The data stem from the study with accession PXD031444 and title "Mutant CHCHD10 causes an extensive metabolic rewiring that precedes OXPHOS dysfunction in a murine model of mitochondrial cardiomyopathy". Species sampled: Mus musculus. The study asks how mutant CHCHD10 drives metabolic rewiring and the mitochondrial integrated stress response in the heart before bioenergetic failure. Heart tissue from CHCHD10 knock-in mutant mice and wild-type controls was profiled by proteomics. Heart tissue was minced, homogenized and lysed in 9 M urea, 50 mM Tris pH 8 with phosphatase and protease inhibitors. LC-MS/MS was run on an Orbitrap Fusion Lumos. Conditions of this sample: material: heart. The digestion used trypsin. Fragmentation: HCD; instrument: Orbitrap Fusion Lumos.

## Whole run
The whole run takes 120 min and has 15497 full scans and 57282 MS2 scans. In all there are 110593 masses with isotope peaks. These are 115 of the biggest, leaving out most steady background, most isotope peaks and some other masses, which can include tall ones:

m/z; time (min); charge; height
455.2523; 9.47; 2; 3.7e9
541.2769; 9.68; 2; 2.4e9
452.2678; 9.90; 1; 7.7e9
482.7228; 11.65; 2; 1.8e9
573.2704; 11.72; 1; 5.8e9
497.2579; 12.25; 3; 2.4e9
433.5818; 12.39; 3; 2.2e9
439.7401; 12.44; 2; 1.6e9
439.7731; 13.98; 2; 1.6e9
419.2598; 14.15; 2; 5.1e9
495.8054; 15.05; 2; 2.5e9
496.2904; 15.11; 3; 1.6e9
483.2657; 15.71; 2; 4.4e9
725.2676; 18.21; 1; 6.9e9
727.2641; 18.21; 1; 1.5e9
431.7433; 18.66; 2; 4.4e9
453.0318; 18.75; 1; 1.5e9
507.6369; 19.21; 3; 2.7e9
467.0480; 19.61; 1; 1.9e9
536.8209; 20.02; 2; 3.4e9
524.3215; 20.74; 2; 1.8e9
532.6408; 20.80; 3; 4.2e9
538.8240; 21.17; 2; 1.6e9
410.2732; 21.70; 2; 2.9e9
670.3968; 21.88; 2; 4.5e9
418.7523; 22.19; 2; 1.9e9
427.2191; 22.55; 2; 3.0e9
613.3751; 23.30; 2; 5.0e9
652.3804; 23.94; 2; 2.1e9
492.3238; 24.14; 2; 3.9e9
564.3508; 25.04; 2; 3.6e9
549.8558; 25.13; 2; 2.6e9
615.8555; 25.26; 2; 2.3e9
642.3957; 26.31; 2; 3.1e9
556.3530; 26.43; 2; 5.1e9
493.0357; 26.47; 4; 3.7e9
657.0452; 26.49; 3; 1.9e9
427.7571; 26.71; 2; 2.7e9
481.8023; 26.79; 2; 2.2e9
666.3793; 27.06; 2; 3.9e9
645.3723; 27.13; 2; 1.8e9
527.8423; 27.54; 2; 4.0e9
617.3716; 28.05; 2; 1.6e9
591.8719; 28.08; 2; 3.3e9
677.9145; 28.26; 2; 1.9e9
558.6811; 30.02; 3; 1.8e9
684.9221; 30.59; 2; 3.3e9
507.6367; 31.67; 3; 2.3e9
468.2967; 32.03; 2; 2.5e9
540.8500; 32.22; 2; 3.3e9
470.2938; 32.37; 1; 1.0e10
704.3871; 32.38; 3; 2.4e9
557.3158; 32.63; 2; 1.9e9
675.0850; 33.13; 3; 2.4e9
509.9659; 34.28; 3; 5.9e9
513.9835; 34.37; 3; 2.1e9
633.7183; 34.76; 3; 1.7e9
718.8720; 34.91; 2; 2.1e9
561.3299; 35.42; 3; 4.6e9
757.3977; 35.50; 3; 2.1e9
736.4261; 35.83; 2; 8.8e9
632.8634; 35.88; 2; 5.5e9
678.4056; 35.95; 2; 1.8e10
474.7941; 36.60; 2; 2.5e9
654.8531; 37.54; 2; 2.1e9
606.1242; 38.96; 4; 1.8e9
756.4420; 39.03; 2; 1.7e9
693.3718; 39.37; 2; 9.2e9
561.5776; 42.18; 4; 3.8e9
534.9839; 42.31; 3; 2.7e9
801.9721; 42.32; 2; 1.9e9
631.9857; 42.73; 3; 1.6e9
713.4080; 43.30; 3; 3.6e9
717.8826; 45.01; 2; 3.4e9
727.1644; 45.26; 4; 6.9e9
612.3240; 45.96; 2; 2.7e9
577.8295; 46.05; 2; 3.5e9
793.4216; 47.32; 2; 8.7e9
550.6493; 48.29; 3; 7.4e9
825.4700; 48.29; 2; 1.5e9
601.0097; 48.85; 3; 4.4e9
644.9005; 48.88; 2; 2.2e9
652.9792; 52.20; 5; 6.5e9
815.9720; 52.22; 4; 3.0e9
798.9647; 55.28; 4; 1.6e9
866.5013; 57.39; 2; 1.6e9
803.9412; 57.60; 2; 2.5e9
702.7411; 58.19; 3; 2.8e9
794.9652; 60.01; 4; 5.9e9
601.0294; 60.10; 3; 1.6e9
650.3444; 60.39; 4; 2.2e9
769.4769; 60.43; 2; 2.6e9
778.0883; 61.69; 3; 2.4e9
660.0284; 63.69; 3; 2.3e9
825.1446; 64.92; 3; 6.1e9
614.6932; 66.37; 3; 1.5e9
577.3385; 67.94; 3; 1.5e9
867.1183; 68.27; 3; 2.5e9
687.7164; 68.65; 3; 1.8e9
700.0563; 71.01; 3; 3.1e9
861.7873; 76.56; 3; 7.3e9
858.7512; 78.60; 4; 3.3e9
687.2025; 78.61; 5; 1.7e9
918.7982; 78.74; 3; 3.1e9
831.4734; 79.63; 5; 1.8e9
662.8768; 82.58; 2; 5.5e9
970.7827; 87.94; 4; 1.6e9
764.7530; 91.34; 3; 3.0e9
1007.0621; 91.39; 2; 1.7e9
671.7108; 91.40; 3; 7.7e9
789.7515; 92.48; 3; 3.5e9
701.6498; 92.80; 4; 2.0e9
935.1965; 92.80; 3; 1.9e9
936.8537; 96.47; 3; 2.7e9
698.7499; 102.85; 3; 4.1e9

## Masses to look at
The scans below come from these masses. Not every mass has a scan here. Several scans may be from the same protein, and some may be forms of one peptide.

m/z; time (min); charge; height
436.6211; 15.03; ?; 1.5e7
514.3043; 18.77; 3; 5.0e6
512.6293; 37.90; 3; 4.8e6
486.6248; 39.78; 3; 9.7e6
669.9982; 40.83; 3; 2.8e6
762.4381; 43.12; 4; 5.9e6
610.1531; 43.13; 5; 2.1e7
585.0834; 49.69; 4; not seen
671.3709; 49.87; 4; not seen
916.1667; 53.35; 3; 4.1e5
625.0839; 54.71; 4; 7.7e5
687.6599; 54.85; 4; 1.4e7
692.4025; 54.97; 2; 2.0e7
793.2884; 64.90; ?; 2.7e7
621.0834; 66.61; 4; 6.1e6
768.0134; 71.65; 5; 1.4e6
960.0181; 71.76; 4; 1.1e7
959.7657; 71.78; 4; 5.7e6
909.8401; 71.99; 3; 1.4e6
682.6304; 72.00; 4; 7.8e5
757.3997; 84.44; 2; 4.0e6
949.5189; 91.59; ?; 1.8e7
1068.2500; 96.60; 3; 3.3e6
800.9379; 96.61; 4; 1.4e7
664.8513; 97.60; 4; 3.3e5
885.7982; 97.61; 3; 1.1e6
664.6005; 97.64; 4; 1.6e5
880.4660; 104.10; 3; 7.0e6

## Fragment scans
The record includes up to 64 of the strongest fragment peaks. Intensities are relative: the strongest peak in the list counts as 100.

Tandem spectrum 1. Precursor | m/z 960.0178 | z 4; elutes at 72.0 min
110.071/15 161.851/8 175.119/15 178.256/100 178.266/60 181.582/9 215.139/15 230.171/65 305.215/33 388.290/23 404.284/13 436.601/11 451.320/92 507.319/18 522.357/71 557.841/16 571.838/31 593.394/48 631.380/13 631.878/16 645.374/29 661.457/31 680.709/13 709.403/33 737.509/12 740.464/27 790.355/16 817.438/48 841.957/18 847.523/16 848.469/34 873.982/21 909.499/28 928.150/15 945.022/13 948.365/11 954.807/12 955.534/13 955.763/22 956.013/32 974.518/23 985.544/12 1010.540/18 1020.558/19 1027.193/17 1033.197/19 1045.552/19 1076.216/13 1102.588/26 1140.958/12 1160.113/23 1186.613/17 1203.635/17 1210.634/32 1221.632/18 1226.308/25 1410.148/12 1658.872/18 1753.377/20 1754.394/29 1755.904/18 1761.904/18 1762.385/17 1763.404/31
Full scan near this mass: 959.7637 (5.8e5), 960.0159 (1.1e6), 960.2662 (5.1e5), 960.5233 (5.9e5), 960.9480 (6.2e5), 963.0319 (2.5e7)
Proposed peptide: (tmtpro)-K(tmtpro)FEEFQTDLAAHEERVNEVSQFAAK(tmtpro) with an M+1 precursor
How sure: favoured
Competing matches: (tmtpro)-K(tmtpro)FEEFQTDLAAHEERVN(deam)EVSQFAAK(tmtpro) [outside chance]
From: Spectrin alpha chain, non-erythrocytic 1 (Sptan1, P16546)
Assigned peaks (best match): y(1) +K(tmtpro) at 451.320, y(2) +A at 522.357, y(3) +A at 593.394, y(4) +F at 740.464, y(14)(2+) at 974.518, y(16)(2+) +AA at 1045.552, b(1) +(tmtpro)-K(tmtpro) at 737.509, b(3)(2+) +FE at 507.319, b(4)(2+) +E at 571.838, b(5)(2+) +F at 645.374, b(6)(2+) +Q at 709.403, b(8)(2+) +TD at 817.438, b(9)(2+) +L at 873.982, b(10)(2+) +A at 909.499, b(11)(2+) +A at 945.022, b(18)(3+) at 928.150, H immonium at 110.071, tag ion at 305.215

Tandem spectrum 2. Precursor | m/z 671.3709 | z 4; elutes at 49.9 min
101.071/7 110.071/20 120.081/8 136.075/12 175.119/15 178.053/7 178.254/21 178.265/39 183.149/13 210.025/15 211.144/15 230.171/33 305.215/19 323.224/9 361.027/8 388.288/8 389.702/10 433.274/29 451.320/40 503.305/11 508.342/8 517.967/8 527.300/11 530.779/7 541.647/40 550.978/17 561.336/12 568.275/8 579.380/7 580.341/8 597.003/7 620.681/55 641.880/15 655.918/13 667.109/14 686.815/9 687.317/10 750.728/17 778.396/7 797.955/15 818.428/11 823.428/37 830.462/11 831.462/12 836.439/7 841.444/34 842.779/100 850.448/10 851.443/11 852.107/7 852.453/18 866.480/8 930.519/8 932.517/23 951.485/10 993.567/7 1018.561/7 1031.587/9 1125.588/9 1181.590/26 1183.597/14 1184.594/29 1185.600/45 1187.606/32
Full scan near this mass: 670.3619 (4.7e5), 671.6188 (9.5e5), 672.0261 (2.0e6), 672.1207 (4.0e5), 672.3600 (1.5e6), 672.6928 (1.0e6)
Proposed peptide: (tmtpro)-QFQDAGHFDAENIK(tmtpro)K(tmtpro) with a sodium ion in place of a proton (+21.982 Da) (unlocalised)
How sure: probable
Competing matches: none
From: Spectrin alpha chain, non-erythrocytic 1 (Sptan1, P16546)
Assigned peaks: y(1) +K(tmtpro) at 451.320, y(6)(2+) at 655.918, y(8)(2+) +FD(na) at 797.955, y(9)(2+) +H at 866.480, y(10)(3+) +G at 597.003, y(11)(2+) +A at 930.519, y(11)(3+) at 620.681, y(14)(2+) +FQD at 1125.588, y(14)(3+) at 750.728, b(1) +(tmtpro)-Q at 433.274, b(2) +F at 580.341, b(4) +QD at 823.428, b(6) +AG at 951.485, b(9)(2+) +HFD(na) at 686.815, p-17(4+) at 667.109, Q immonium at 101.071, H immonium at 110.071, F immonium at 120.081, tag ion at 305.215, b(9)(2+) isotope at 687.317

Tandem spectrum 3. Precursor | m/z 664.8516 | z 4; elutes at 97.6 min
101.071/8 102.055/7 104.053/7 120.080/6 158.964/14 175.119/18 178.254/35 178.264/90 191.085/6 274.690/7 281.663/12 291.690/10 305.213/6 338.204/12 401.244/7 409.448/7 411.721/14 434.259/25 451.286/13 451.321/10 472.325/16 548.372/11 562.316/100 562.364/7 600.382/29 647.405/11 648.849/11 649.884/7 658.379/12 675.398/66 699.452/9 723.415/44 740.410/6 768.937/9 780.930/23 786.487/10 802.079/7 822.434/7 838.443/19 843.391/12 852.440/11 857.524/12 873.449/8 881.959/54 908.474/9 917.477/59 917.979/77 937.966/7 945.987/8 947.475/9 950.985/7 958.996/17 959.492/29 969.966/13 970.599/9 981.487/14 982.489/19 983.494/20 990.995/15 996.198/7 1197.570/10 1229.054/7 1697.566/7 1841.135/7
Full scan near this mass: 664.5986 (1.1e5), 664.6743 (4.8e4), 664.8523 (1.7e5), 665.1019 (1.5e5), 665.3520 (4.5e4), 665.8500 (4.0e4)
Proposed peptide: (tmtpro)-EQLM(ox)ASDDFGRDLASVQALLR with an M+1 precursor
How sure: secure
Competing matches: none
From: Spectrin alpha chain, non-erythrocytic 1 (Sptan1, P16546)
Assigned peaks: y(1) +R at 175.119, y(4) +ALL at 472.325, y(5) +Q at 600.382, y(6) +V at 699.452, y(7) +S at 786.487, y(8) +A at 857.524, y(9) +L at 970.599, y(12)(2+) +GRD at 649.884, y(13)(2+) +F at 723.415, y(14)(2+) +D at 780.930, y(15)(2+) +D at 838.443, y(16)(2+) +S at 881.959, y(17)(2+) +A at 917.477, y(18)(2+) +M(ox) at 990.995, b(1) +(tmtpro)-E at 434.259, b(2) +Q at 562.316, b(3) +L at 675.398, b(4) +M(ox) at 822.434, b(12)(2+) at 843.391, y(16)-17(2+) at 873.449, y(17)-18(2+) at 908.474, y(18)-64(2+) at 958.996, y(18)-17(2+) at 982.489, b(3)-17 at 658.379, b(15)-18(2+) at 969.966, a(3) at 647.405, Q immonium at 101.071, E immonium at 102.055, M immonium at 104.053, F immonium at 120.080, tag ion at 305.213, y(17)(2+) isotope at 917.979, y(18)-64(2+) isotope at 959.492

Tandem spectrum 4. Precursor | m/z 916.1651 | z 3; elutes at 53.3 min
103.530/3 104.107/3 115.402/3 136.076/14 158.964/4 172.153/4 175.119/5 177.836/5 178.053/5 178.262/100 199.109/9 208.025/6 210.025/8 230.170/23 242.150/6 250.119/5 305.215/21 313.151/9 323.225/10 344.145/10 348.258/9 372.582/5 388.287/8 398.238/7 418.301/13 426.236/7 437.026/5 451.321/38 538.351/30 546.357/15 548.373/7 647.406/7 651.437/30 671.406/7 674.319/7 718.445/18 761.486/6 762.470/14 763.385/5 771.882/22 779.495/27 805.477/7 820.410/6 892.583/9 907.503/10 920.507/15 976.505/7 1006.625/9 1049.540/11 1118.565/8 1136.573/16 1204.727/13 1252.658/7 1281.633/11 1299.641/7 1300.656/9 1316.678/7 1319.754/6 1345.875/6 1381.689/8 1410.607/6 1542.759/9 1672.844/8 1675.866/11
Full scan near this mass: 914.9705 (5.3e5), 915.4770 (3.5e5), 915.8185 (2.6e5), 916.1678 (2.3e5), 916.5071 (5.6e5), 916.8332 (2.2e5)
Proposed peptide: LQTASDESYK(tmtpro)DPTNIQLSK(tmtpro)
How sure: secure
Competing matches: none
From: a variant or close relative of Spectrin alpha chain, non-erythrocytic 1 (Sptan1, P16546)
Assigned peaks: y(1) +K(tmtpro) at 451.321, y(2) +S at 538.351, y(3) +L at 651.437, y(4) +Q at 779.495, y(5) +I at 892.583, y(6) +N at 1006.625, y(8) +PT at 1204.727, y(9) +D at 1319.754, b(2) +LQ at 242.150, b(11) at 1542.759, b(11)(2+) at 771.882, b(12)(2+) +P at 820.410, y(4)-18 at 761.486, y(4)-17 at 762.470, int. PTN at 313.151, int. PTNI at 426.236, Y immonium at 136.076, tag ion at 305.215

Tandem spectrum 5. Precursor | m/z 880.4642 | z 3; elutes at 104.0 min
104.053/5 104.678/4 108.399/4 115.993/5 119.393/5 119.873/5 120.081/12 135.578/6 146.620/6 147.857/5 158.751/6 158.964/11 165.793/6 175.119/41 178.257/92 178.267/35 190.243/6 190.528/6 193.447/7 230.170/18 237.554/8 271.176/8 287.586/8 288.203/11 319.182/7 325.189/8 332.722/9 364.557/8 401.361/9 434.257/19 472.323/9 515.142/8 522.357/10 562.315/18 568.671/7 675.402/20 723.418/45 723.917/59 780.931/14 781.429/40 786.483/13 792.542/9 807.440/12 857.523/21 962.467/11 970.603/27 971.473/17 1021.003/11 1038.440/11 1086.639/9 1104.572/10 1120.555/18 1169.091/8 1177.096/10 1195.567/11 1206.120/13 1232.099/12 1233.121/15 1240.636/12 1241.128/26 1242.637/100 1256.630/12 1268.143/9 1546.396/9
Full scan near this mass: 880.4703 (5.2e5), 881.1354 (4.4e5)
Proposed peptide: (tmtpro)-EQLMASDDFGRDLASVQALLR
How sure: secure
Competing matches: none
From: Spectrin alpha chain, non-erythrocytic 1 (Sptan1, P16546)
Assigned peaks: y(1) +R at 175.119, y(2) +L at 288.203, y(4) +AL at 472.323, y(7) +SVQ at 786.483, y(8) +A at 857.523, y(9) +L at 970.603, y(13)(2+) at 723.418, y(14)(2+) +D at 780.931, b(1) +(tmtpro)-E at 434.257, b(2) +Q at 562.315, b(3) +L at 675.402, y(2)-17 at 271.176, b(15)-17(2+) at 962.467, M immonium at 104.053, F immonium at 120.081, y(13)(2+) isotope at 723.917

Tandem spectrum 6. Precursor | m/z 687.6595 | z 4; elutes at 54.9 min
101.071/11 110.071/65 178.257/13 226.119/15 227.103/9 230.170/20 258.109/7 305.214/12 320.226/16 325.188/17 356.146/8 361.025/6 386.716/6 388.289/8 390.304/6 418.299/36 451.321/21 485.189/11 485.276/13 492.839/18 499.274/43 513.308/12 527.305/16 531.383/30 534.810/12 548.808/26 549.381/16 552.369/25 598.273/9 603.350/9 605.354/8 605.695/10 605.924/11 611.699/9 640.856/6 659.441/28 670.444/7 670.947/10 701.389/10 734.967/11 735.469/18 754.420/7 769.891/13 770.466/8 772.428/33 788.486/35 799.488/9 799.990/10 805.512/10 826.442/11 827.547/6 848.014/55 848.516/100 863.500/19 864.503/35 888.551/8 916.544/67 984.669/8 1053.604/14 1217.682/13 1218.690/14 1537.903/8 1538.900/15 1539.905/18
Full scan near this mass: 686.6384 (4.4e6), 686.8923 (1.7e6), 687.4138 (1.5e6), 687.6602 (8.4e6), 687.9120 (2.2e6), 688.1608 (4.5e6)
Proposed peptide: (tmtpro)-LIQEQHPEEELIK(tmtpro)TK(tmtpro)
How sure: secure
Competing matches: none
From: Spectrin alpha chain, non-erythrocytic 1 (Sptan1, P16546)
Assigned peaks: y(1) +K(tmtpro) at 451.321, y(2) +T at 552.369, y(3) +K(tmtpro) at 984.669, y(3)(2+) at 492.839, y(4)(2+) +I at 549.381, y(5)(2+) +L at 605.924, y(6)(2+) +E at 670.444, y(7)(2+) +E at 734.967, y(8)(2+) +E at 799.488, y(9)(2+) +P at 848.014, b(1) +(tmtpro)-L at 418.299, b(2) +I at 531.383, b(3) +Q at 659.441, b(4) +E at 788.486, b(5) +Q at 916.544, b(6) +H at 1053.604, b(6)(2+) at 527.305, a(1) at 390.304, a(5) at 888.551, int. PE at 227.103, int. QE at 258.109, int. PEE at 356.146, int. PEEE at 485.189, int. PEEEL at 598.273, Q immonium at 101.071, H immonium at 110.071, tag ion at 305.214, y(6)(2+) isotope at 670.947, y(7)(2+) isotope at 735.469, y(8)(2+) isotope at 799.990, y(9)(2+) isotope at 848.516

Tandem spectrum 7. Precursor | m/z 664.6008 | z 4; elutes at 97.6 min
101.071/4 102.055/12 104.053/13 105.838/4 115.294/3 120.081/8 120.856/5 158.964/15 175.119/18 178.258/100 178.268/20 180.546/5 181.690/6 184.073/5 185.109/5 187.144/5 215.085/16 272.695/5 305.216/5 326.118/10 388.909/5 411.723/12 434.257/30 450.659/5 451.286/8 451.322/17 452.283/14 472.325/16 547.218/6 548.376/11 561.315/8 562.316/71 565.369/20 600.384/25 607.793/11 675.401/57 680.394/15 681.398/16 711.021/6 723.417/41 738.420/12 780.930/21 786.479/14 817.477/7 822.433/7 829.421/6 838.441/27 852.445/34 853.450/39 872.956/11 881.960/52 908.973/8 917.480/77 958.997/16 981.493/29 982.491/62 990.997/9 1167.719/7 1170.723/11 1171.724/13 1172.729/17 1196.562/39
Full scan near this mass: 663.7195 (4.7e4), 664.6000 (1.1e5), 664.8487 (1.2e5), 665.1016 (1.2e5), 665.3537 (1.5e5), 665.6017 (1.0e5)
Relative to scan 5, the neutral mass is about 16.00 Da heavier. Recurring here: that scan's b(1), b(2), b(3), y(1), y(4), y(7), y(13)(2+) and y(14)(2+).
Proposed peptide: (tmtpro)-EQLM(ox)ASDDFGRDLASVQALLR
How sure: secure
Competing matches: none
From: Spectrin alpha chain, non-erythrocytic 1 (Sptan1, P16546)
Assigned peaks: y(1) +R at 175.119, y(4) +ALL at 472.325, y(5) +Q at 600.384, y(7) +SV at 786.479, y(13)(2+) at 723.417, y(14)(2+) +D at 780.930, y(15)(2+) +D at 838.441, y(16)(2+) +S at 881.960, y(17)(2+) +A at 917.480, y(18)(2+) +M(ox) at 990.997, b(1) +(tmtpro)-E at 434.257, b(2) +Q at 562.316, b(3) +L at 675.401, b(4) +M(ox) at 822.433, y(16)-18(2+) at 872.956, y(17)-17(2+) at 908.973, y(18)-64(2+) at 958.997, y(18)-17(2+) at 982.491, Q immonium at 101.071, E immonium at 102.055, M immonium at 104.053, F immonium at 120.081, tag ion at 305.216

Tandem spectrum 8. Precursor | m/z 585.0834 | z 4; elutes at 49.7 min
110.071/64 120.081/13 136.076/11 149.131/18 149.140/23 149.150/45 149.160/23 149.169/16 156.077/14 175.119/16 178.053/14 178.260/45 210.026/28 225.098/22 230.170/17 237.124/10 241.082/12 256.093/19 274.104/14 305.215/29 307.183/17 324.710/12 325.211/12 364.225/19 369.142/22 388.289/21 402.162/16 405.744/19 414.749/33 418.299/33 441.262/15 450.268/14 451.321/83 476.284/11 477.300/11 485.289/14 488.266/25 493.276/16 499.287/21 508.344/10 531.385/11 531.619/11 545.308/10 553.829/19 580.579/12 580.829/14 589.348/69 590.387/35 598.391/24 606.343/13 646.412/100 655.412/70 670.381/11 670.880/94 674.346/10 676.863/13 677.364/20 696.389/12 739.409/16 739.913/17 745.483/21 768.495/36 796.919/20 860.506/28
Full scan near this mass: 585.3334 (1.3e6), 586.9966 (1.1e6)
Proposed peptide: (tmtpro)-LIDVN(deam)HYAK(tmtpro)EEVAAR
How sure: secure
Competing matches: none
From: Spectrin alpha chain, non-erythrocytic 1 (Sptan1, P16546)
Assigned peaks: y(1) +R at 175.119, y(5) at 545.308, y(6) +E at 674.346, y(7)(2+) +K(tmtpro) at 553.829, y(8)(2+) +A at 589.348, y(9)(2+) +Y at 670.880, y(10)(2+) +H at 739.409, y(10)(3+) at 493.276, y(11)(2+) +N(deam) at 796.919, y(11)(3+) at 531.619, b(1) +(tmtpro)-L at 418.299, b(2) +I at 531.385, b(3) +D at 646.412, b(4) +V at 745.483, b(5) +N(deam) at 860.506, b(6)(2+) +H at 499.287, p-18(4+) at 580.579, p-17(4+) at 580.829, H immonium at 110.071, Y immonium at 136.076, tag ion at 305.215, y(10)(2+) isotope at 739.913

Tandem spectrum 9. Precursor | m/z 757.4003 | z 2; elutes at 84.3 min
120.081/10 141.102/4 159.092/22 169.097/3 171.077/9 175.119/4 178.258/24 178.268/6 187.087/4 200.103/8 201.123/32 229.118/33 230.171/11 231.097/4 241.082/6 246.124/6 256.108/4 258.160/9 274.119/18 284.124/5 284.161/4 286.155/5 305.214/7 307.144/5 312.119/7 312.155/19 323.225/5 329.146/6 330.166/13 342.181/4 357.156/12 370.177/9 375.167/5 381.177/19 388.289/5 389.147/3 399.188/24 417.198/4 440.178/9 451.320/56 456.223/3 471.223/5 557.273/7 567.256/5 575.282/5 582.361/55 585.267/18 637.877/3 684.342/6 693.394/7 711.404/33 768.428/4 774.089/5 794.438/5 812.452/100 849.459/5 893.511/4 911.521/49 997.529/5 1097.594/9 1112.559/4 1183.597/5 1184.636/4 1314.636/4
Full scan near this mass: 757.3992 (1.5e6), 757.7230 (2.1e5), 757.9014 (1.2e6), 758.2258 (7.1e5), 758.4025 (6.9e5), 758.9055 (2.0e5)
Proposed peptide: DLTSWVTEMK(tmtpro)
How sure: secure
Competing matches: none
From: Spectrin alpha chain, non-erythrocytic 1 (Sptan1, P16546)
Assigned peaks: y(1) +K(tmtpro) at 451.320, y(2) +M at 582.361, y(3) +E at 711.404, y(4) +T at 812.452, y(5) +V at 911.521, y(6) +W at 1097.594, y(7) +S at 1184.636, b(2) +DL at 229.118, b(3) +T at 330.166, b(4) +S at 417.198, y(3)-18 at 693.394, y(4)-18 at 794.438, y(5)-18 at 893.511, b(3)-18 at 312.155, b(4)-18 at 399.188, b(5)-18 at 585.267, b(6)-18 at 684.342, a(2) at 201.123, int. TE at 231.097, int. SW-28 at 246.124, int. SW-18 at 256.108, int. WV-28 at 258.160, int. SW at 274.119, int. WV at 286.155, int. TSW-18 at 357.156, int. TSW at 375.167, W immonium at 159.092, tag ion at 305.214

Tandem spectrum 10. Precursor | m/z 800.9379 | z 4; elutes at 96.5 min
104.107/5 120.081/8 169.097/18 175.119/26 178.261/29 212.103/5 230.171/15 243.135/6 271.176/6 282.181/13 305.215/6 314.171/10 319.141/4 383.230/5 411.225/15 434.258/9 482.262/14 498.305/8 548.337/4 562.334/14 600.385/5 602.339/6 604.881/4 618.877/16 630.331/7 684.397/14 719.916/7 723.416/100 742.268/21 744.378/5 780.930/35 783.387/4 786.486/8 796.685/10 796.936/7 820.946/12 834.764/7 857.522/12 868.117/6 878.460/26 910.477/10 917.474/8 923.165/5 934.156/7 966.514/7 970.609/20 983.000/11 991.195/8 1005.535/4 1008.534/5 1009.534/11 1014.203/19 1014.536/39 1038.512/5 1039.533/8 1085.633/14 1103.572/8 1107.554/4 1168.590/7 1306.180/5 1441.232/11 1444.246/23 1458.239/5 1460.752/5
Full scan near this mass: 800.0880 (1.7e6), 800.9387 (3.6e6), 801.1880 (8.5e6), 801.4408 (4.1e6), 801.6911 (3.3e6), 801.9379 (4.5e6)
Against scan 5, this peptide measures about 561.35 Da heavier. Recurring here: that scan's b(1), y(1), y(7), y(8), y(9), y(13)(2+) and y(14)(2+).
Proposed peptide: (tmtpro)-EK(tmtpro)EQLMASDDFGRDLASVQALLR
How sure: secure
Competing matches: none
From: Spectrin alpha chain, non-erythrocytic 1 (Sptan1, P16546)
Assigned peaks: y(1) +R at 175.119, y(5) at 600.385, y(7) +SV at 786.486, y(8) +A at 857.522, y(9) +L at 970.609, y(10) +D at 1085.633, y(13)(2+) +FGR at 723.416, y(14)(2+) +D at 780.930, y(17)(2+) +ASD at 917.474, y(18)(2+) +M at 983.000, y(19)(2+) +L at 1039.533, y(20)(2+) +Q at 1103.572, y(22)(3+) +K(tmtpro)E at 923.165, b(1) +(tmtpro)-E at 434.258, b(3)(2+) +K(tmtpro)E at 498.305, b(4)(2+) +Q at 562.334, b(5)(2+) +L at 618.877, b(6)(2+) +M at 684.397, b(7)(2+) +A at 719.916, b(9)(2+) +SD at 820.946, b(10)(2+) +D at 878.460, b(14)(3+) at 744.378, b(17)(3+) +LAS at 834.764, b(19)(3+) +VQ at 910.477, b(20)(3+) +A at 934.156, y(2)-17 at 271.176, b(14)-17(2+) at 1107.554, p-17(4+) at 796.685, F immonium at 120.081, tag ion at 305.215, p-17(4+) isotope at 796.936

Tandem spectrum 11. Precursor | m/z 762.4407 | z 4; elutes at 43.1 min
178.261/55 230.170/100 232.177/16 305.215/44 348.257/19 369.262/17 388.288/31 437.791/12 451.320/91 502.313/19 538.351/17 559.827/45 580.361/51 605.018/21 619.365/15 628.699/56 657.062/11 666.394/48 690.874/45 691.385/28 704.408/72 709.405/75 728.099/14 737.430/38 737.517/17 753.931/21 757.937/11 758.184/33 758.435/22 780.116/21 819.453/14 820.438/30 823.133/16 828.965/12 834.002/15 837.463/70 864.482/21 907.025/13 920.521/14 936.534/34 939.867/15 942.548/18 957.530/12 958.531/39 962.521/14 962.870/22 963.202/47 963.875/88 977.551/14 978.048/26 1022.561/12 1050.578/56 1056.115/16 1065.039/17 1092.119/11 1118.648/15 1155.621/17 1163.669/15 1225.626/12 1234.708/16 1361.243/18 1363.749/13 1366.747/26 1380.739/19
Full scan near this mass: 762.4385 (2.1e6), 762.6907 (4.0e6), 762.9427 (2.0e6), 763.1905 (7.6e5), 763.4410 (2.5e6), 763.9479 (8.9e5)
Proposed peptide: (tmtpro)-K(tmtpro)HEDFDK(tmtpro)AINVQEEK(tmtpro)
How sure: secure
Competing matches: none
From: Spectrin alpha chain, non-erythrocytic 1 (Sptan1, P16546)
Assigned peaks: y(1) +K(tmtpro) at 451.320, y(2) +E at 580.361, y(3) +E at 709.405, y(4) +Q at 837.463, y(5) +V at 936.534, y(6) +N at 1050.578, y(7) +I at 1163.669, y(8) +A at 1234.708, y(9)(2+) +K(tmtpro) at 834.002, y(12)(2+) +DFD at 1022.561, y(14)(2+) +HE at 1155.621, b(1) +(tmtpro)-K(tmtpro) at 737.517, b(1)(2+) at 369.262, b(2)(2+) +H at 437.791, b(3)(2+) +E at 502.313, b(4) +D at 1118.648, b(4)(2+) at 559.827, b(6) +FD at 1380.739, b(6)(2+) at 690.874, b(7)(2+) +K(tmtpro) at 907.025, b(7)(3+) at 605.018, b(8)(2+) +A at 942.548, b(8)(3+) at 628.699, b(9)(3+) +I at 666.394, b(10)(2+) +N at 1056.115, b(10)(3+) at 704.408, b(11)(3+) +V at 737.430, b(12)(3+) +Q at 780.116, b(13)(3+) +E at 823.133, y(4)-18 at 819.453, y(4)-17 at 820.438, p-18(4+) at 757.937, p-17(4+) at 758.184, tag ion at 305.215, p-17(4+) isotope at 758.435

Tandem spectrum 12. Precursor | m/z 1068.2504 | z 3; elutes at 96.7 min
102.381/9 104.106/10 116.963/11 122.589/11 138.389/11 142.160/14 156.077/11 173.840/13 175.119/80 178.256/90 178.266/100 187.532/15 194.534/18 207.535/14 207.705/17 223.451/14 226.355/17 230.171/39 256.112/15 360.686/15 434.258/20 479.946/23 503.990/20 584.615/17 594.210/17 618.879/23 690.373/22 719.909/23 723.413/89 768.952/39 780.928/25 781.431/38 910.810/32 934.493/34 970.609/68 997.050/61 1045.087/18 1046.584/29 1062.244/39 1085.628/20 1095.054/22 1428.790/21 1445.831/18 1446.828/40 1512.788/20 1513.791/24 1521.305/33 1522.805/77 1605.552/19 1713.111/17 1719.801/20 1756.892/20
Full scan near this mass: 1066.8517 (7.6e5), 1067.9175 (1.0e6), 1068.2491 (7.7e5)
Proposed peptide: (tmtpro)-EK(tmtpro)EQLMASDDFGRDLASVQALLR with an M+2 precursor
How sure: probable
Competing matches: none
From: Spectrin alpha chain, non-erythrocytic 1 (Sptan1, P16546)
Assigned peaks: y(1) +R at 175.119, y(9) at 970.609, y(10) +D at 1085.628, y(13) +FGR at 1445.831, y(13)(2+) at 723.413, y(14)(2+) +D at 780.928, b(1) +(tmtpro)-E at 434.258, b(5)(2+) at 618.879, b(7)(2+) +MA at 719.909, b(22)(2+) at 1513.791, y(13)-17 at 1428.790, y(20)-17(2+) at 1095.054, y(14)(2+) isotope at 781.431, y(13) isotope at 1446.828

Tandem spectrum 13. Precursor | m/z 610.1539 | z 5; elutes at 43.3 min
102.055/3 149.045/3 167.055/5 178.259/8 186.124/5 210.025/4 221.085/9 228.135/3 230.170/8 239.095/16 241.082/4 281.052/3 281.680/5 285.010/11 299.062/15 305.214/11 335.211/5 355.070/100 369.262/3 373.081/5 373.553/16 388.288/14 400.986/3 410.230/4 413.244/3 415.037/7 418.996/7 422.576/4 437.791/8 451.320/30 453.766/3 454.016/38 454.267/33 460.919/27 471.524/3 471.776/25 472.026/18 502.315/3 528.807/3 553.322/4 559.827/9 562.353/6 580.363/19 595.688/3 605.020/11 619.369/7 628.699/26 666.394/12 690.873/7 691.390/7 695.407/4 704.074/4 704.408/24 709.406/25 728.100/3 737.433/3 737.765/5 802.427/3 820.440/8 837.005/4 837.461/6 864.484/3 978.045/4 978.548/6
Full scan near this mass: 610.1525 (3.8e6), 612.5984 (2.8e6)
Same neutral mass as scan 11, at another charge and at about the same time. Shared peaks include scan 11's b(8)(3+), b(9)(3+), b(10)(3+), b(11)(3+), y(1), y(2), y(3) and y(4).
Proposed peptide: (tmtpro)-K(tmtpro)HEDFDK(tmtpro)AINVQEEK(tmtpro)
How sure: secure
Competing matches: none
From: Spectrin alpha chain, non-erythrocytic 1 (Sptan1, P16546)
Assigned peaks: y(1) +K(tmtpro) at 451.320, y(2) +E at 580.363, y(3) +E at 709.406, y(4) +Q at 837.461, b(1)(2+) +(tmtpro)-K(tmtpro) at 369.262, b(2)(2+) +H at 437.791, b(3)(2+) +E at 502.315, b(3)(3+) at 335.211, b(4)(2+) +D at 559.827, b(4)(3+) at 373.553, b(5)(3+) +F at 422.576, b(6)(2+) +D at 690.873, b(6)(3+) at 460.919, b(7)(3+) +K(tmtpro) at 605.020, b(8)(3+) +A at 628.699, b(9)(3+) +I at 666.394, b(10)(3+) +N at 704.408, b(11)(3+) +V at 737.433, y(2)-18 at 562.353, y(2)-18(2+) at 281.680, y(3)-18 at 691.390, y(4)-17 at 820.440, y(4)-18(2+) at 410.230, int. FDK(tmtpro) at 695.407, E immonium at 102.055, tag ion at 305.214, b(11)(3+) isotope at 737.765

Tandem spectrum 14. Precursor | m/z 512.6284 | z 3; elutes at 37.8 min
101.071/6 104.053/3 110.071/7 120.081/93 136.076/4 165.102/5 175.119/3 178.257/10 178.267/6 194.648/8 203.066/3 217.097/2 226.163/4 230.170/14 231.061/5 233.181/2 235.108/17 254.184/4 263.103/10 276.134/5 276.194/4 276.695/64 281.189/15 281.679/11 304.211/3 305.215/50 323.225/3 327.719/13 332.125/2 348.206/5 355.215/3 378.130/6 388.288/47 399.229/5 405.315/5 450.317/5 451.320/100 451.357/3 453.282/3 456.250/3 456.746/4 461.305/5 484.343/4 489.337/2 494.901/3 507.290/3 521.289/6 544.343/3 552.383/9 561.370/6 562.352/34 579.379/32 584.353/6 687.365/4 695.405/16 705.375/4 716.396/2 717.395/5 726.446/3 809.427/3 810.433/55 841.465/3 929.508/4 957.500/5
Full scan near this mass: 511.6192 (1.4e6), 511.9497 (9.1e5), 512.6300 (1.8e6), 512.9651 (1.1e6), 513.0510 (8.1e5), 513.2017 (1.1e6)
Proposed peptide: K(tmtpro)FDDFQK(tmtpro)
How sure: outside chance
Competing matches: (tmtpro)-KFDDFQK(tmtpro) [outside chance]
From: Spectrin alpha chain, non-erythrocytic 1 (Sptan1, P16546), if the peptide is right
Assigned peaks (best match): y(1) +K(tmtpro) at 451.320, y(1)(2+) at 226.163, y(2) +Q at 579.379, y(3) +F at 726.446, b(3) +K(tmtpro)FD at 695.405, b(3)(2+) at 348.206, b(4) +D at 810.433, b(5) +F at 957.500, y(2)-18 at 561.370, y(2)-17 at 562.352, y(2)-17(2+) at 281.679, y(3)-17(2+) at 355.215, a(1) at 405.315, a(2) at 552.383, a(5) at 929.508, int. DD-28 at 203.066, int. DD at 231.061, int. FD-28 at 235.108, int. FD at 263.103, int. FQ at 276.134, int. FDD at 378.130, Q immonium at 101.071, F immonium at 120.081, tag ion at 305.215

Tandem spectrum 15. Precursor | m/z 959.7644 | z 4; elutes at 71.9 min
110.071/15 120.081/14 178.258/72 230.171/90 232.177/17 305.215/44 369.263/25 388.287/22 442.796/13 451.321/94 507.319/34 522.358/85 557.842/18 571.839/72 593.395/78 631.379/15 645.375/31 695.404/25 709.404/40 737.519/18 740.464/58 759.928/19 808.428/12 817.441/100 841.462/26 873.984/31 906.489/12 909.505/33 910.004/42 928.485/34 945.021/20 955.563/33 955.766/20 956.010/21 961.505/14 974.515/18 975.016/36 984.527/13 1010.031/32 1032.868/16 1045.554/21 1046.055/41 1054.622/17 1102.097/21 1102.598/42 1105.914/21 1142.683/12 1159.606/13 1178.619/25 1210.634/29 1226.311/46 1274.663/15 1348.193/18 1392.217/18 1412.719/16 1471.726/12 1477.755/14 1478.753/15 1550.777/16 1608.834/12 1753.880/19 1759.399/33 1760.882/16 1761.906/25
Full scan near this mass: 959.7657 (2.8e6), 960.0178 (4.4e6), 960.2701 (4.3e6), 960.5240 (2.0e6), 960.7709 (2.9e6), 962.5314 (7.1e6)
Proposed peptide: (tmtpro)-K(tmtpro)FEEFQTDLAAHEERVNEVSQFAAK(tmtpro)
How sure: secure
Competing matches: none
From: Spectrin alpha chain, non-erythrocytic 1 (Sptan1, P16546)
Assigned peaks: y(1) +K(tmtpro) at 451.321, y(2) +A at 522.358, y(3) +A at 593.395, y(4) +F at 740.464, y(6) +SQ at 955.563, y(7) +V at 1054.622, y(12)(2+) at 841.462, y(14)(2+) +HE at 974.515, y(15)(2+) +A at 1010.031, y(16)(2+) +A at 1045.554, y(17)(2+) +L at 1102.097, y(18)(2+) +D at 1159.606, b(1) +(tmtpro)-K(tmtpro) at 737.519, b(1)(2+) at 369.263, b(2)(2+) +F at 442.796, b(3)(2+) +E at 507.319, b(4) +E at 1142.683, b(4)(2+) at 571.839, b(5)(2+) +F at 645.375, b(6)(2+) +Q at 709.404, b(7)(2+) +T at 759.928, b(8)(2+) +D at 817.441, b(9)(2+) +L at 873.984, b(10)(2+) +A at 909.505, b(11)(2+) +A at 945.021, b(21)(3+) at 1032.868, b(8)-18(2+) at 808.428, H immonium at 110.071, F immonium at 120.081, tag ion at 305.215, b(10)(2+) isotope at 910.004, y(14)(2+) isotope at 975.016, y(16)(2+) isotope at 1046.055, y(17)(2+) isotope at 1102.598

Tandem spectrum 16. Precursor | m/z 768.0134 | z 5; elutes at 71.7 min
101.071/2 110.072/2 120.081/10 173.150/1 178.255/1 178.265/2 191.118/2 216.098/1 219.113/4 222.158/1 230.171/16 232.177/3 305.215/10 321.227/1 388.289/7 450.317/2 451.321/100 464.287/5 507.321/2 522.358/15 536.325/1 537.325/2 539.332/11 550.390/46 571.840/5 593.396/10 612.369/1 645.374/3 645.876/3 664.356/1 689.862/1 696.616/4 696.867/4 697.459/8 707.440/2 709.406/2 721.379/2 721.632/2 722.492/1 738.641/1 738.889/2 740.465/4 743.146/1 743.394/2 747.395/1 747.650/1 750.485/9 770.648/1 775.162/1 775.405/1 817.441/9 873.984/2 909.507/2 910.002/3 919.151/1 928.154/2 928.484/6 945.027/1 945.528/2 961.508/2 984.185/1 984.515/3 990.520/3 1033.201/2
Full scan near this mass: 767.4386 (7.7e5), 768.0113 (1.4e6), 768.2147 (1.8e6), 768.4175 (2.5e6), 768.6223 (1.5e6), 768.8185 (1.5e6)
Same neutral mass as scan 15, at another charge and at about the same time. Recurring here: scan 15's b(8)(2+), b(9)(2+), b(10)(2+), b(11)(2+), y(1), y(2), y(3) and y(4).
Proposed peptide: (tmtpro)-K(tmtpro)FEEFQTDLAAHEERVNEVSQFAAK(tmtpro)
How sure: secure
Competing matches: none
From: Spectrin alpha chain, non-erythrocytic 1 (Sptan1, P16546)
Assigned peaks: y(1) +K(tmtpro) at 451.321, y(2) +A at 522.358, y(3) +A at 593.396, y(4) +F at 740.465, b(3)(2+) +(tmtpro)-K(tmtpro)FE at 507.321, b(4)(2+) +E at 571.840, b(5)(2+) +F at 645.374, b(6)(2+) +Q at 709.406, b(8)(2+) +TD at 817.441, b(9)(2+) +L at 873.984, b(10)(2+) +A at 909.507, b(11)(2+) +A at 945.027, b(18)(3+) at 928.154, int. FA-28 at 191.118, int. SQ at 216.098, int. FA at 219.113, Q immonium at 101.071, H immonium at 110.072, F immonium at 120.081, tag ion at 305.215, b(5)(2+) isotope at 645.876, b(10)(2+) isotope at 910.002, b(11)(2+) isotope at 945.528

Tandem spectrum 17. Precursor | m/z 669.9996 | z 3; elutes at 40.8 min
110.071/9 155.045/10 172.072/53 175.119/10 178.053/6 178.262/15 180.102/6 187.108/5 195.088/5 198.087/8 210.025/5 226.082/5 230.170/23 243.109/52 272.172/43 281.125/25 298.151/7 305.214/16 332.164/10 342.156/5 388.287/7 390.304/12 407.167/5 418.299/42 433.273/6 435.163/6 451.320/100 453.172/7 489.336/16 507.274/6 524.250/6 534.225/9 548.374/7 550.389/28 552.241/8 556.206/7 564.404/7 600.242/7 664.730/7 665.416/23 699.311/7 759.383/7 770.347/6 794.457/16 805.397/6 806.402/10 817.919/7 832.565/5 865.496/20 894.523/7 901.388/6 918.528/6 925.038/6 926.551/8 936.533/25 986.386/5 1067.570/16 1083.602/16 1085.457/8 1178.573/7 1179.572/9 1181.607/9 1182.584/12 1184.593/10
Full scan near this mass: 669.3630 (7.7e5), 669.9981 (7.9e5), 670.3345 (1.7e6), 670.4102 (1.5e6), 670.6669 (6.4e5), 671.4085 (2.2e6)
Proposed peptide: GNAMVEEGHFAAEDVK(tmtpro)
How sure: secure
Competing matches: none
From: Spectrin alpha chain, non-erythrocytic 1 (Sptan1, P16546)
Assigned peaks: y(1) +K(tmtpro) at 451.320, y(2) +V at 550.389, y(3) +D at 665.416, y(4) +E at 794.457, y(5) +A at 865.496, y(6) +A at 936.533, y(7) +F at 1083.602, y(12)(2+) at 817.919, b(2) +GN at 172.072, b(3) +A at 243.109, y(6)-18 at 918.528, y(11)-18(2+) at 759.383, b(2)-17 at 155.045, b(3)-17 at 226.082, int. GH at 195.088, int. GHF at 342.156, int. EEGH at 453.172, H immonium at 110.071, tag ion at 305.214

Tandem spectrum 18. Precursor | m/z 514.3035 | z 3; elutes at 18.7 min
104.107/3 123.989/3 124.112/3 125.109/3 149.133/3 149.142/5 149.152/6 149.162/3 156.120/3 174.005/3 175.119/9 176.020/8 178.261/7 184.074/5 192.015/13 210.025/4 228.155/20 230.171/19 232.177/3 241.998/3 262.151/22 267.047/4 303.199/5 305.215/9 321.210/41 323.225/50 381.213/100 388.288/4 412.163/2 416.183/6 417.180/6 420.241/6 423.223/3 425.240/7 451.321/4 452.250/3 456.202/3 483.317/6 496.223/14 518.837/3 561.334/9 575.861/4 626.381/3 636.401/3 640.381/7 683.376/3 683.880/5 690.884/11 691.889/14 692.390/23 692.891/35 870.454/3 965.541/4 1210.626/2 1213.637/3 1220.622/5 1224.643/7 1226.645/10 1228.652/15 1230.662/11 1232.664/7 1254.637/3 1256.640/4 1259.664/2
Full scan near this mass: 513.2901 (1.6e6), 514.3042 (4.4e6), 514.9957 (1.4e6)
Proposed peptide: (tmtpro)-DLK(tmtpro)ANESR
How sure: probable
Competing matches: none
From: Spectrin alpha chain, non-erythrocytic 1 (Sptan1, P16546)
Assigned peaks: y(1) +R at 175.119, y(2) +S at 262.151, y(7)(2+) at 561.334, b(1) +(tmtpro)-D at 420.241, b(3)(2+) +LK(tmtpro) at 483.317, b(4)(2+) +A at 518.837, b(5)(2+) +N at 575.861, b(6)(2+) +E at 640.381, tag ion at 305.215

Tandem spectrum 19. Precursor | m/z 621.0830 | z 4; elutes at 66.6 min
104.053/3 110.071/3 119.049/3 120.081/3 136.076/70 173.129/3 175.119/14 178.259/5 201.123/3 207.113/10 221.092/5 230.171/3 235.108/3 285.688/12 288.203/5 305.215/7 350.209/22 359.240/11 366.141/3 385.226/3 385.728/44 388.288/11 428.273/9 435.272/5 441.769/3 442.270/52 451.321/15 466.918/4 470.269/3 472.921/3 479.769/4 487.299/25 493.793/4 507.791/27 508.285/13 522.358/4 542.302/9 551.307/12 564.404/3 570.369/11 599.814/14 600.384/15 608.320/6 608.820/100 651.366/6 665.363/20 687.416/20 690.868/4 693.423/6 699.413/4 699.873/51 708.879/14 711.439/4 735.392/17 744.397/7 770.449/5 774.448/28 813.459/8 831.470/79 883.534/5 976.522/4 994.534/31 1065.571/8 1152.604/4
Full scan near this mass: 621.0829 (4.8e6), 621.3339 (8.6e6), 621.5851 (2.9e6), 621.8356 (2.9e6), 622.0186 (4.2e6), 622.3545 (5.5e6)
Proposed peptide: K(tmtpro)HEALMSDLSAYGSSIQALR
How sure: uncertain
Competing matches: (tmtpro)-KHEALMSDLSAYGSSIQALR [uncertain]
From: Spectrin alpha chain, non-erythrocytic 1 (Sptan1, P16546)
Assigned peaks (best match): y(1) +R at 175.119, y(2) +L at 288.203, y(3) +A at 359.240, y(4) +Q at 487.299, y(5) +I at 600.384, y(6) +S at 687.416, y(7) +S at 774.448, y(8) +G at 831.470, y(9) +Y at 994.534, y(10) +A at 1065.571, y(11) +S at 1152.604, b(2) +K(tmtpro)H at 570.369, b(2)(2+) at 285.688, b(3) +E at 699.413, b(3)(2+) at 350.209, b(4) +A at 770.449, b(4)(2+) at 385.728, b(5) +L at 883.534, b(5)(2+) at 442.270, b(6)(2+) +M at 507.791, b(7)(2+) +S at 551.307, b(8)(2+) +D at 608.820, b(9)(2+) +L at 665.363, b(10)(2+) +S at 708.879, b(10)(3+) at 472.921, b(11)(2+) +A at 744.397, y(4)-17 at 470.269, y(8)-18 at 813.459, y(9)-18 at 976.522, b(7)-18(2+) at 542.302, b(8)-18(2+) at 599.814, b(10)-18(2+) at 699.873, b(11)-18(2+) at 735.392, int. LS-28 at 173.129, int. LS at 201.123, int. AY-28 at 207.113, int. YG at 221.092, int. AY at 235.108, M immonium at 104.053, H immonium at 110.071, Y immonium at 136.076, tag ion at 305.215

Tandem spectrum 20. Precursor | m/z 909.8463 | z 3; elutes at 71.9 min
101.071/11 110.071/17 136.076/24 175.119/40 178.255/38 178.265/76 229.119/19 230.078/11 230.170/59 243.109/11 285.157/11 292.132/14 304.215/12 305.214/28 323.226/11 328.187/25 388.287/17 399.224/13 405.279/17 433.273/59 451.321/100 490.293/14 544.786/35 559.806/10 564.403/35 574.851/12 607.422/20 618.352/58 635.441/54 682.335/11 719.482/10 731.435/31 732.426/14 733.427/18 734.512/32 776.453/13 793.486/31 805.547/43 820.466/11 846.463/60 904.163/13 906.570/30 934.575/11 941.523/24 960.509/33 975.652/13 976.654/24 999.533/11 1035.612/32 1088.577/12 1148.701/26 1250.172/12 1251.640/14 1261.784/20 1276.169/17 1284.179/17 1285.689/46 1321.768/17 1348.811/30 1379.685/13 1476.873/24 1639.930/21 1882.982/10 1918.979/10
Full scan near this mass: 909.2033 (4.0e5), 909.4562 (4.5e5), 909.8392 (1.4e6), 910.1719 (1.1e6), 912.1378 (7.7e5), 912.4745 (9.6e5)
Proposed peptide: (tmtpro)-QGQIDNQYQSLLELGEK(tmtpro)R
How sure: probable
Competing matches: none
From: a variant or close relative of Spectrin alpha chain, non-erythrocytic 1 (Sptan1, P16546)
Assigned peaks: y(1) +R at 175.119, y(2) +K(tmtpro) at 607.422, y(2)(2+) at 304.215, y(4) +GE at 793.486, y(5) +L at 906.570, y(6) +E at 1035.612, y(7) +L at 1148.701, y(7)(2+) at 574.851, y(8) +L at 1261.784, y(9) +S at 1348.811, y(10) +Q at 1476.873, y(11) +Y at 1639.930, y(11)(2+) at 820.466, y(13)(2+) +NQ at 941.523, b(1) +(tmtpro)-Q at 433.273, b(2) +G at 490.293, b(3) +Q at 618.352, b(4) +I at 731.435, b(5) +D at 846.463, b(6) +N at 960.509, b(7) +Q at 1088.577, b(8) +Y at 1251.640, b(9) +Q at 1379.685, y(4)-17 at 776.453, a(1) at 405.279, p-17(3+) at 904.163, int. ID at 229.119, int. DN at 230.078, int. NQ at 243.109, int. QY at 292.132, Q immonium at 101.071, Y immonium at 136.076, tag ion at 305.214

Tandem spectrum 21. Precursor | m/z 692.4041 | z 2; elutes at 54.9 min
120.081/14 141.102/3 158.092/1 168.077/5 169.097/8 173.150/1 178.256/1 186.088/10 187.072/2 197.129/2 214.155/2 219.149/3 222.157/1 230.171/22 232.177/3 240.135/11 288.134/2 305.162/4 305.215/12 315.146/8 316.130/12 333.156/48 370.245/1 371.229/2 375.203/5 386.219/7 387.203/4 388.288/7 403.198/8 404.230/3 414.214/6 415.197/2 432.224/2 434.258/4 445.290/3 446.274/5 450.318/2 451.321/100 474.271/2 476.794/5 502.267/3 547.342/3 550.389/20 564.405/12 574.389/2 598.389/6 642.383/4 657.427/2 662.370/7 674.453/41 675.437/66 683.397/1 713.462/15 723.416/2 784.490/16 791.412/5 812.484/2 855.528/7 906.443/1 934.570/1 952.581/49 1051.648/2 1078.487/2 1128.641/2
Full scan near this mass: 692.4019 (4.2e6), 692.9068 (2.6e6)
Proposed peptide: QGFVPAAYVK(tmtpro)
How sure: secure
Competing matches: none
From: Spectrin alpha chain, non-erythrocytic 1 (Sptan1, P16546)
Assigned peaks: y(1) +K(tmtpro) at 451.321, y(2) +V at 550.389, y(4) +AY at 784.490, y(5) +A at 855.528, y(6) +P at 952.581, y(6)(2+) at 476.794, y(7) +V at 1051.648, b(2) +QG at 186.088, b(3) +F at 333.156, b(4) +V at 432.224, b(2)-18 at 168.077, b(3)-18 at 315.146, b(3)-17 at 316.130, b(4)-18 at 414.214, b(4)-17 at 415.197, a(2) at 158.092, a(3) at 305.162, a(4) at 404.230, p-18(2+) at 683.397, int. PA-28 at 141.102, int. PA at 169.097, int. VP at 197.129, int. PAA at 240.135, int. PAAY at 403.198, int. PAAYV at 502.267, F immonium at 120.081, tag ion at 305.215

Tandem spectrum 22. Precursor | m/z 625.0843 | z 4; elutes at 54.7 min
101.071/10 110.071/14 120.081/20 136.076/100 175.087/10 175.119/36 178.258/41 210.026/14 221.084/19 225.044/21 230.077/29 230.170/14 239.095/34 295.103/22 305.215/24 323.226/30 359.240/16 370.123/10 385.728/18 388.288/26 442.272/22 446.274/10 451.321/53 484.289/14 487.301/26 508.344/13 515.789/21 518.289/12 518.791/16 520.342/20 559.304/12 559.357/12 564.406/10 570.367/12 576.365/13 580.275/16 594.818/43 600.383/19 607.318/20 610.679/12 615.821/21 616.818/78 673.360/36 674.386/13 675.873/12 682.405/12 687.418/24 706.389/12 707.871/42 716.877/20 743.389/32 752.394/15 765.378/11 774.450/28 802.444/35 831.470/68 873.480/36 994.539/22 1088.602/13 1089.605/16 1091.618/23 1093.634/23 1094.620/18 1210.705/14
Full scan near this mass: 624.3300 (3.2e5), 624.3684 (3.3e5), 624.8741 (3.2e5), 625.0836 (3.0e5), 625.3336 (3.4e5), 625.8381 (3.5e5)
Proposed peptide: K(tmtpro)HEALM(ox)SDLSAYGSSIQALR
How sure: favoured
Competing matches: (tmtpro)-KHEALM(ox)SDLSAYGSSIQALR [outside chance]
From: Spectrin alpha chain, non-erythrocytic 1 (Sptan1, P16546)
Assigned peaks (best match): y(1) +R at 175.119, y(3) +AL at 359.240, y(4) +Q at 487.301, y(5) +I at 600.383, y(6) +S at 687.418, y(7) +S at 774.450, y(8) +G at 831.470, y(9) +Y at 994.539, b(2) +K(tmtpro)H at 570.367, b(4)(2+) +EA at 385.728, b(5)(2+) +L at 442.272, b(6)(2+) +M(ox) at 515.789, b(7)(2+) +S at 559.304, b(8)(2+) +D at 616.818, b(9)(2+) +L at 673.360, b(10)(2+) +S at 716.877, b(11)(2+) +A at 752.394, b(10)-18(2+) at 707.871, b(11)-18(2+) at 743.389, Q immonium at 101.071, H immonium at 110.071, Y immonium at 136.076, tag ion at 305.215

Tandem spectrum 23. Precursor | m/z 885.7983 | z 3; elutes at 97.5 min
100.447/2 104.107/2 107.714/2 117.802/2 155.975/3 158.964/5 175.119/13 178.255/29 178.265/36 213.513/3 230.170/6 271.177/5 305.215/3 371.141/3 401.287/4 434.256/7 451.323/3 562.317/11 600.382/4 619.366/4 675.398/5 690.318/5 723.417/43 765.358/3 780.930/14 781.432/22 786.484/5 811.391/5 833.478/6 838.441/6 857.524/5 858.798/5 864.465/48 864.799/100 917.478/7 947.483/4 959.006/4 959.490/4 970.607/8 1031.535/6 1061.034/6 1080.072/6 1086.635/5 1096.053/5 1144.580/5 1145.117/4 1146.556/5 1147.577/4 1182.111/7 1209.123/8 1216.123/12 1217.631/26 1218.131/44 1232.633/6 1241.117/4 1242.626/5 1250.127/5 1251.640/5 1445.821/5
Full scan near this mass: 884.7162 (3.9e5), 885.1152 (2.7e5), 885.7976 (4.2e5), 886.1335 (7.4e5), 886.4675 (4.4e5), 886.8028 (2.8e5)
Same neutral mass as scan 7, at another charge and at about the same time. Recurring here: scan 7's b(3), y(1), y(5), y(7), y(13)(2+), y(14)(2+), y(15)(2+) and y(17)(2+).
Proposed peptide: (tmtpro)-EQLM(ox)ASDDFGRDLASVQALLR
How sure: secure
Competing matches: none
From: Spectrin alpha chain, non-erythrocytic 1 (Sptan1, P16546)
Assigned peaks: y(1) +R at 175.119, y(3) +LL at 401.287, y(5) +QA at 600.382, y(7) +SV at 786.484, y(8) +A at 857.524, y(9) +L at 970.607, y(13) at 1445.821, y(13)(2+) at 723.417, y(14)(2+) +D at 780.930, y(15)(2+) +D at 838.441, y(17)(2+) +AS at 917.478, b(1) +(tmtpro)-E at 434.256, b(2) +Q at 562.317, b(3) +L at 675.398, y(2)-17 at 271.177, b(7)-64 at 1031.535, b(8)-64 at 1146.556, b(20)-17(2+) at 1232.633, p-64(3+) at 864.465, tag ion at 305.215, y(14)(2+) isotope at 781.432, p-64(3+) isotope at 864.799

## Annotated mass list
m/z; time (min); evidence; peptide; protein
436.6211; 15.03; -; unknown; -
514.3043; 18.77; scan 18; (tmtpro)-DLK(tmtpro)ANESR; Sptan1
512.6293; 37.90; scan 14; K(tmtpro)FDDFQK(tmtpro) (only a guess); Sptan1, if the peptide is right
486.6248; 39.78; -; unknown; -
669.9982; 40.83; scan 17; GNAMVEEGHFAAEDVK(tmtpro); Sptan1
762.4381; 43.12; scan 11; (tmtpro)-K(tmtpro)HEDFDK(tmtpro)AINVQEEK(tmtpro); Sptan1
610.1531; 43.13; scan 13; (tmtpro)-K(tmtpro)HEDFDK(tmtpro)AINVQEEK(tmtpro); Sptan1
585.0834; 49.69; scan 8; (tmtpro)-LIDVN(deam)HYAK(tmtpro)EEVAAR; Sptan1
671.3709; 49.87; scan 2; (tmtpro)-QFQDAGHFDAENIK(tmtpro)K(tmtpro) with a sodium ion in place of a proton (+21.982 Da) (unlocalised); Sptan1
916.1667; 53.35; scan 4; LQTASDESYK(tmtpro)DPTNIQLSK(tmtpro); a variant or close relative of Sptan1
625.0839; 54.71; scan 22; K(tmtpro)HEALM(ox)SDLSAYGSSIQALR (site uncertain); Sptan1
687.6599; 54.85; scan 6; (tmtpro)-LIQEQHPEEELIK(tmtpro)TK(tmtpro); Sptan1
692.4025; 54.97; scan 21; QGFVPAAYVK(tmtpro); Sptan1
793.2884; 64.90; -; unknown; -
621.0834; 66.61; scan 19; K(tmtpro)HEALMSDLSAYGSSIQALR (site uncertain); Sptan1
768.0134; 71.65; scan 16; (tmtpro)-K(tmtpro)FEEFQTDLAAHEERVNEVSQFAAK(tmtpro); Sptan1
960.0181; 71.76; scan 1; (tmtpro)-K(tmtpro)FEEFQTDLAAHEERVNEVSQFAAK(tmtpro) with an M+1 precursor (uncertain); Sptan1
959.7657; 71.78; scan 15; (tmtpro)-K(tmtpro)FEEFQTDLAAHEERVNEVSQFAAK(tmtpro); Sptan1
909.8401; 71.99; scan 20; (tmtpro)-QGQIDNQYQSLLELGEK(tmtpro)R; a variant or close relative of Sptan1
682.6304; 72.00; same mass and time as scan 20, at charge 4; (tmtpro)-QGQIDNQYQSLLELGEK(tmtpro)R; a variant or close relative of Sptan1
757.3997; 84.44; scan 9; DLTSWVTEMK(tmtpro); Sptan1
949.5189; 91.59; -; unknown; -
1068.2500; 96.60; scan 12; (tmtpro)-EK(tmtpro)EQLMASDDFGRDLASVQALLR with an M+2 precursor; Sptan1
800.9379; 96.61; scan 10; (tmtpro)-EK(tmtpro)EQLMASDDFGRDLASVQALLR; Sptan1
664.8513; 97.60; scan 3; (tmtpro)-EQLM(ox)ASDDFGRDLASVQALLR with an M+1 precursor; Sptan1
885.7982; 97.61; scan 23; (tmtpro)-EQLM(ox)ASDDFGRDLASVQALLR; Sptan1
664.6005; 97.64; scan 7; (tmtpro)-EQLM(ox)ASDDFGRDLASVQALLR; Sptan1
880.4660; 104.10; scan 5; (tmtpro)-EQLMASDDFGRDLASVQALLR; Sptan1

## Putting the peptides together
- Scans 1, 2, 3, 4, 5, 6, 7, 8, 9, 10, 11, 12, 13, 15, 16, 17, 18, 19, 20, 21, 22 and 23: 14 peptides of Spectrin alpha chain, non-erythrocytic 1 (Sptan1, P16546) or of its close relatives. Scan 14 may belong here too.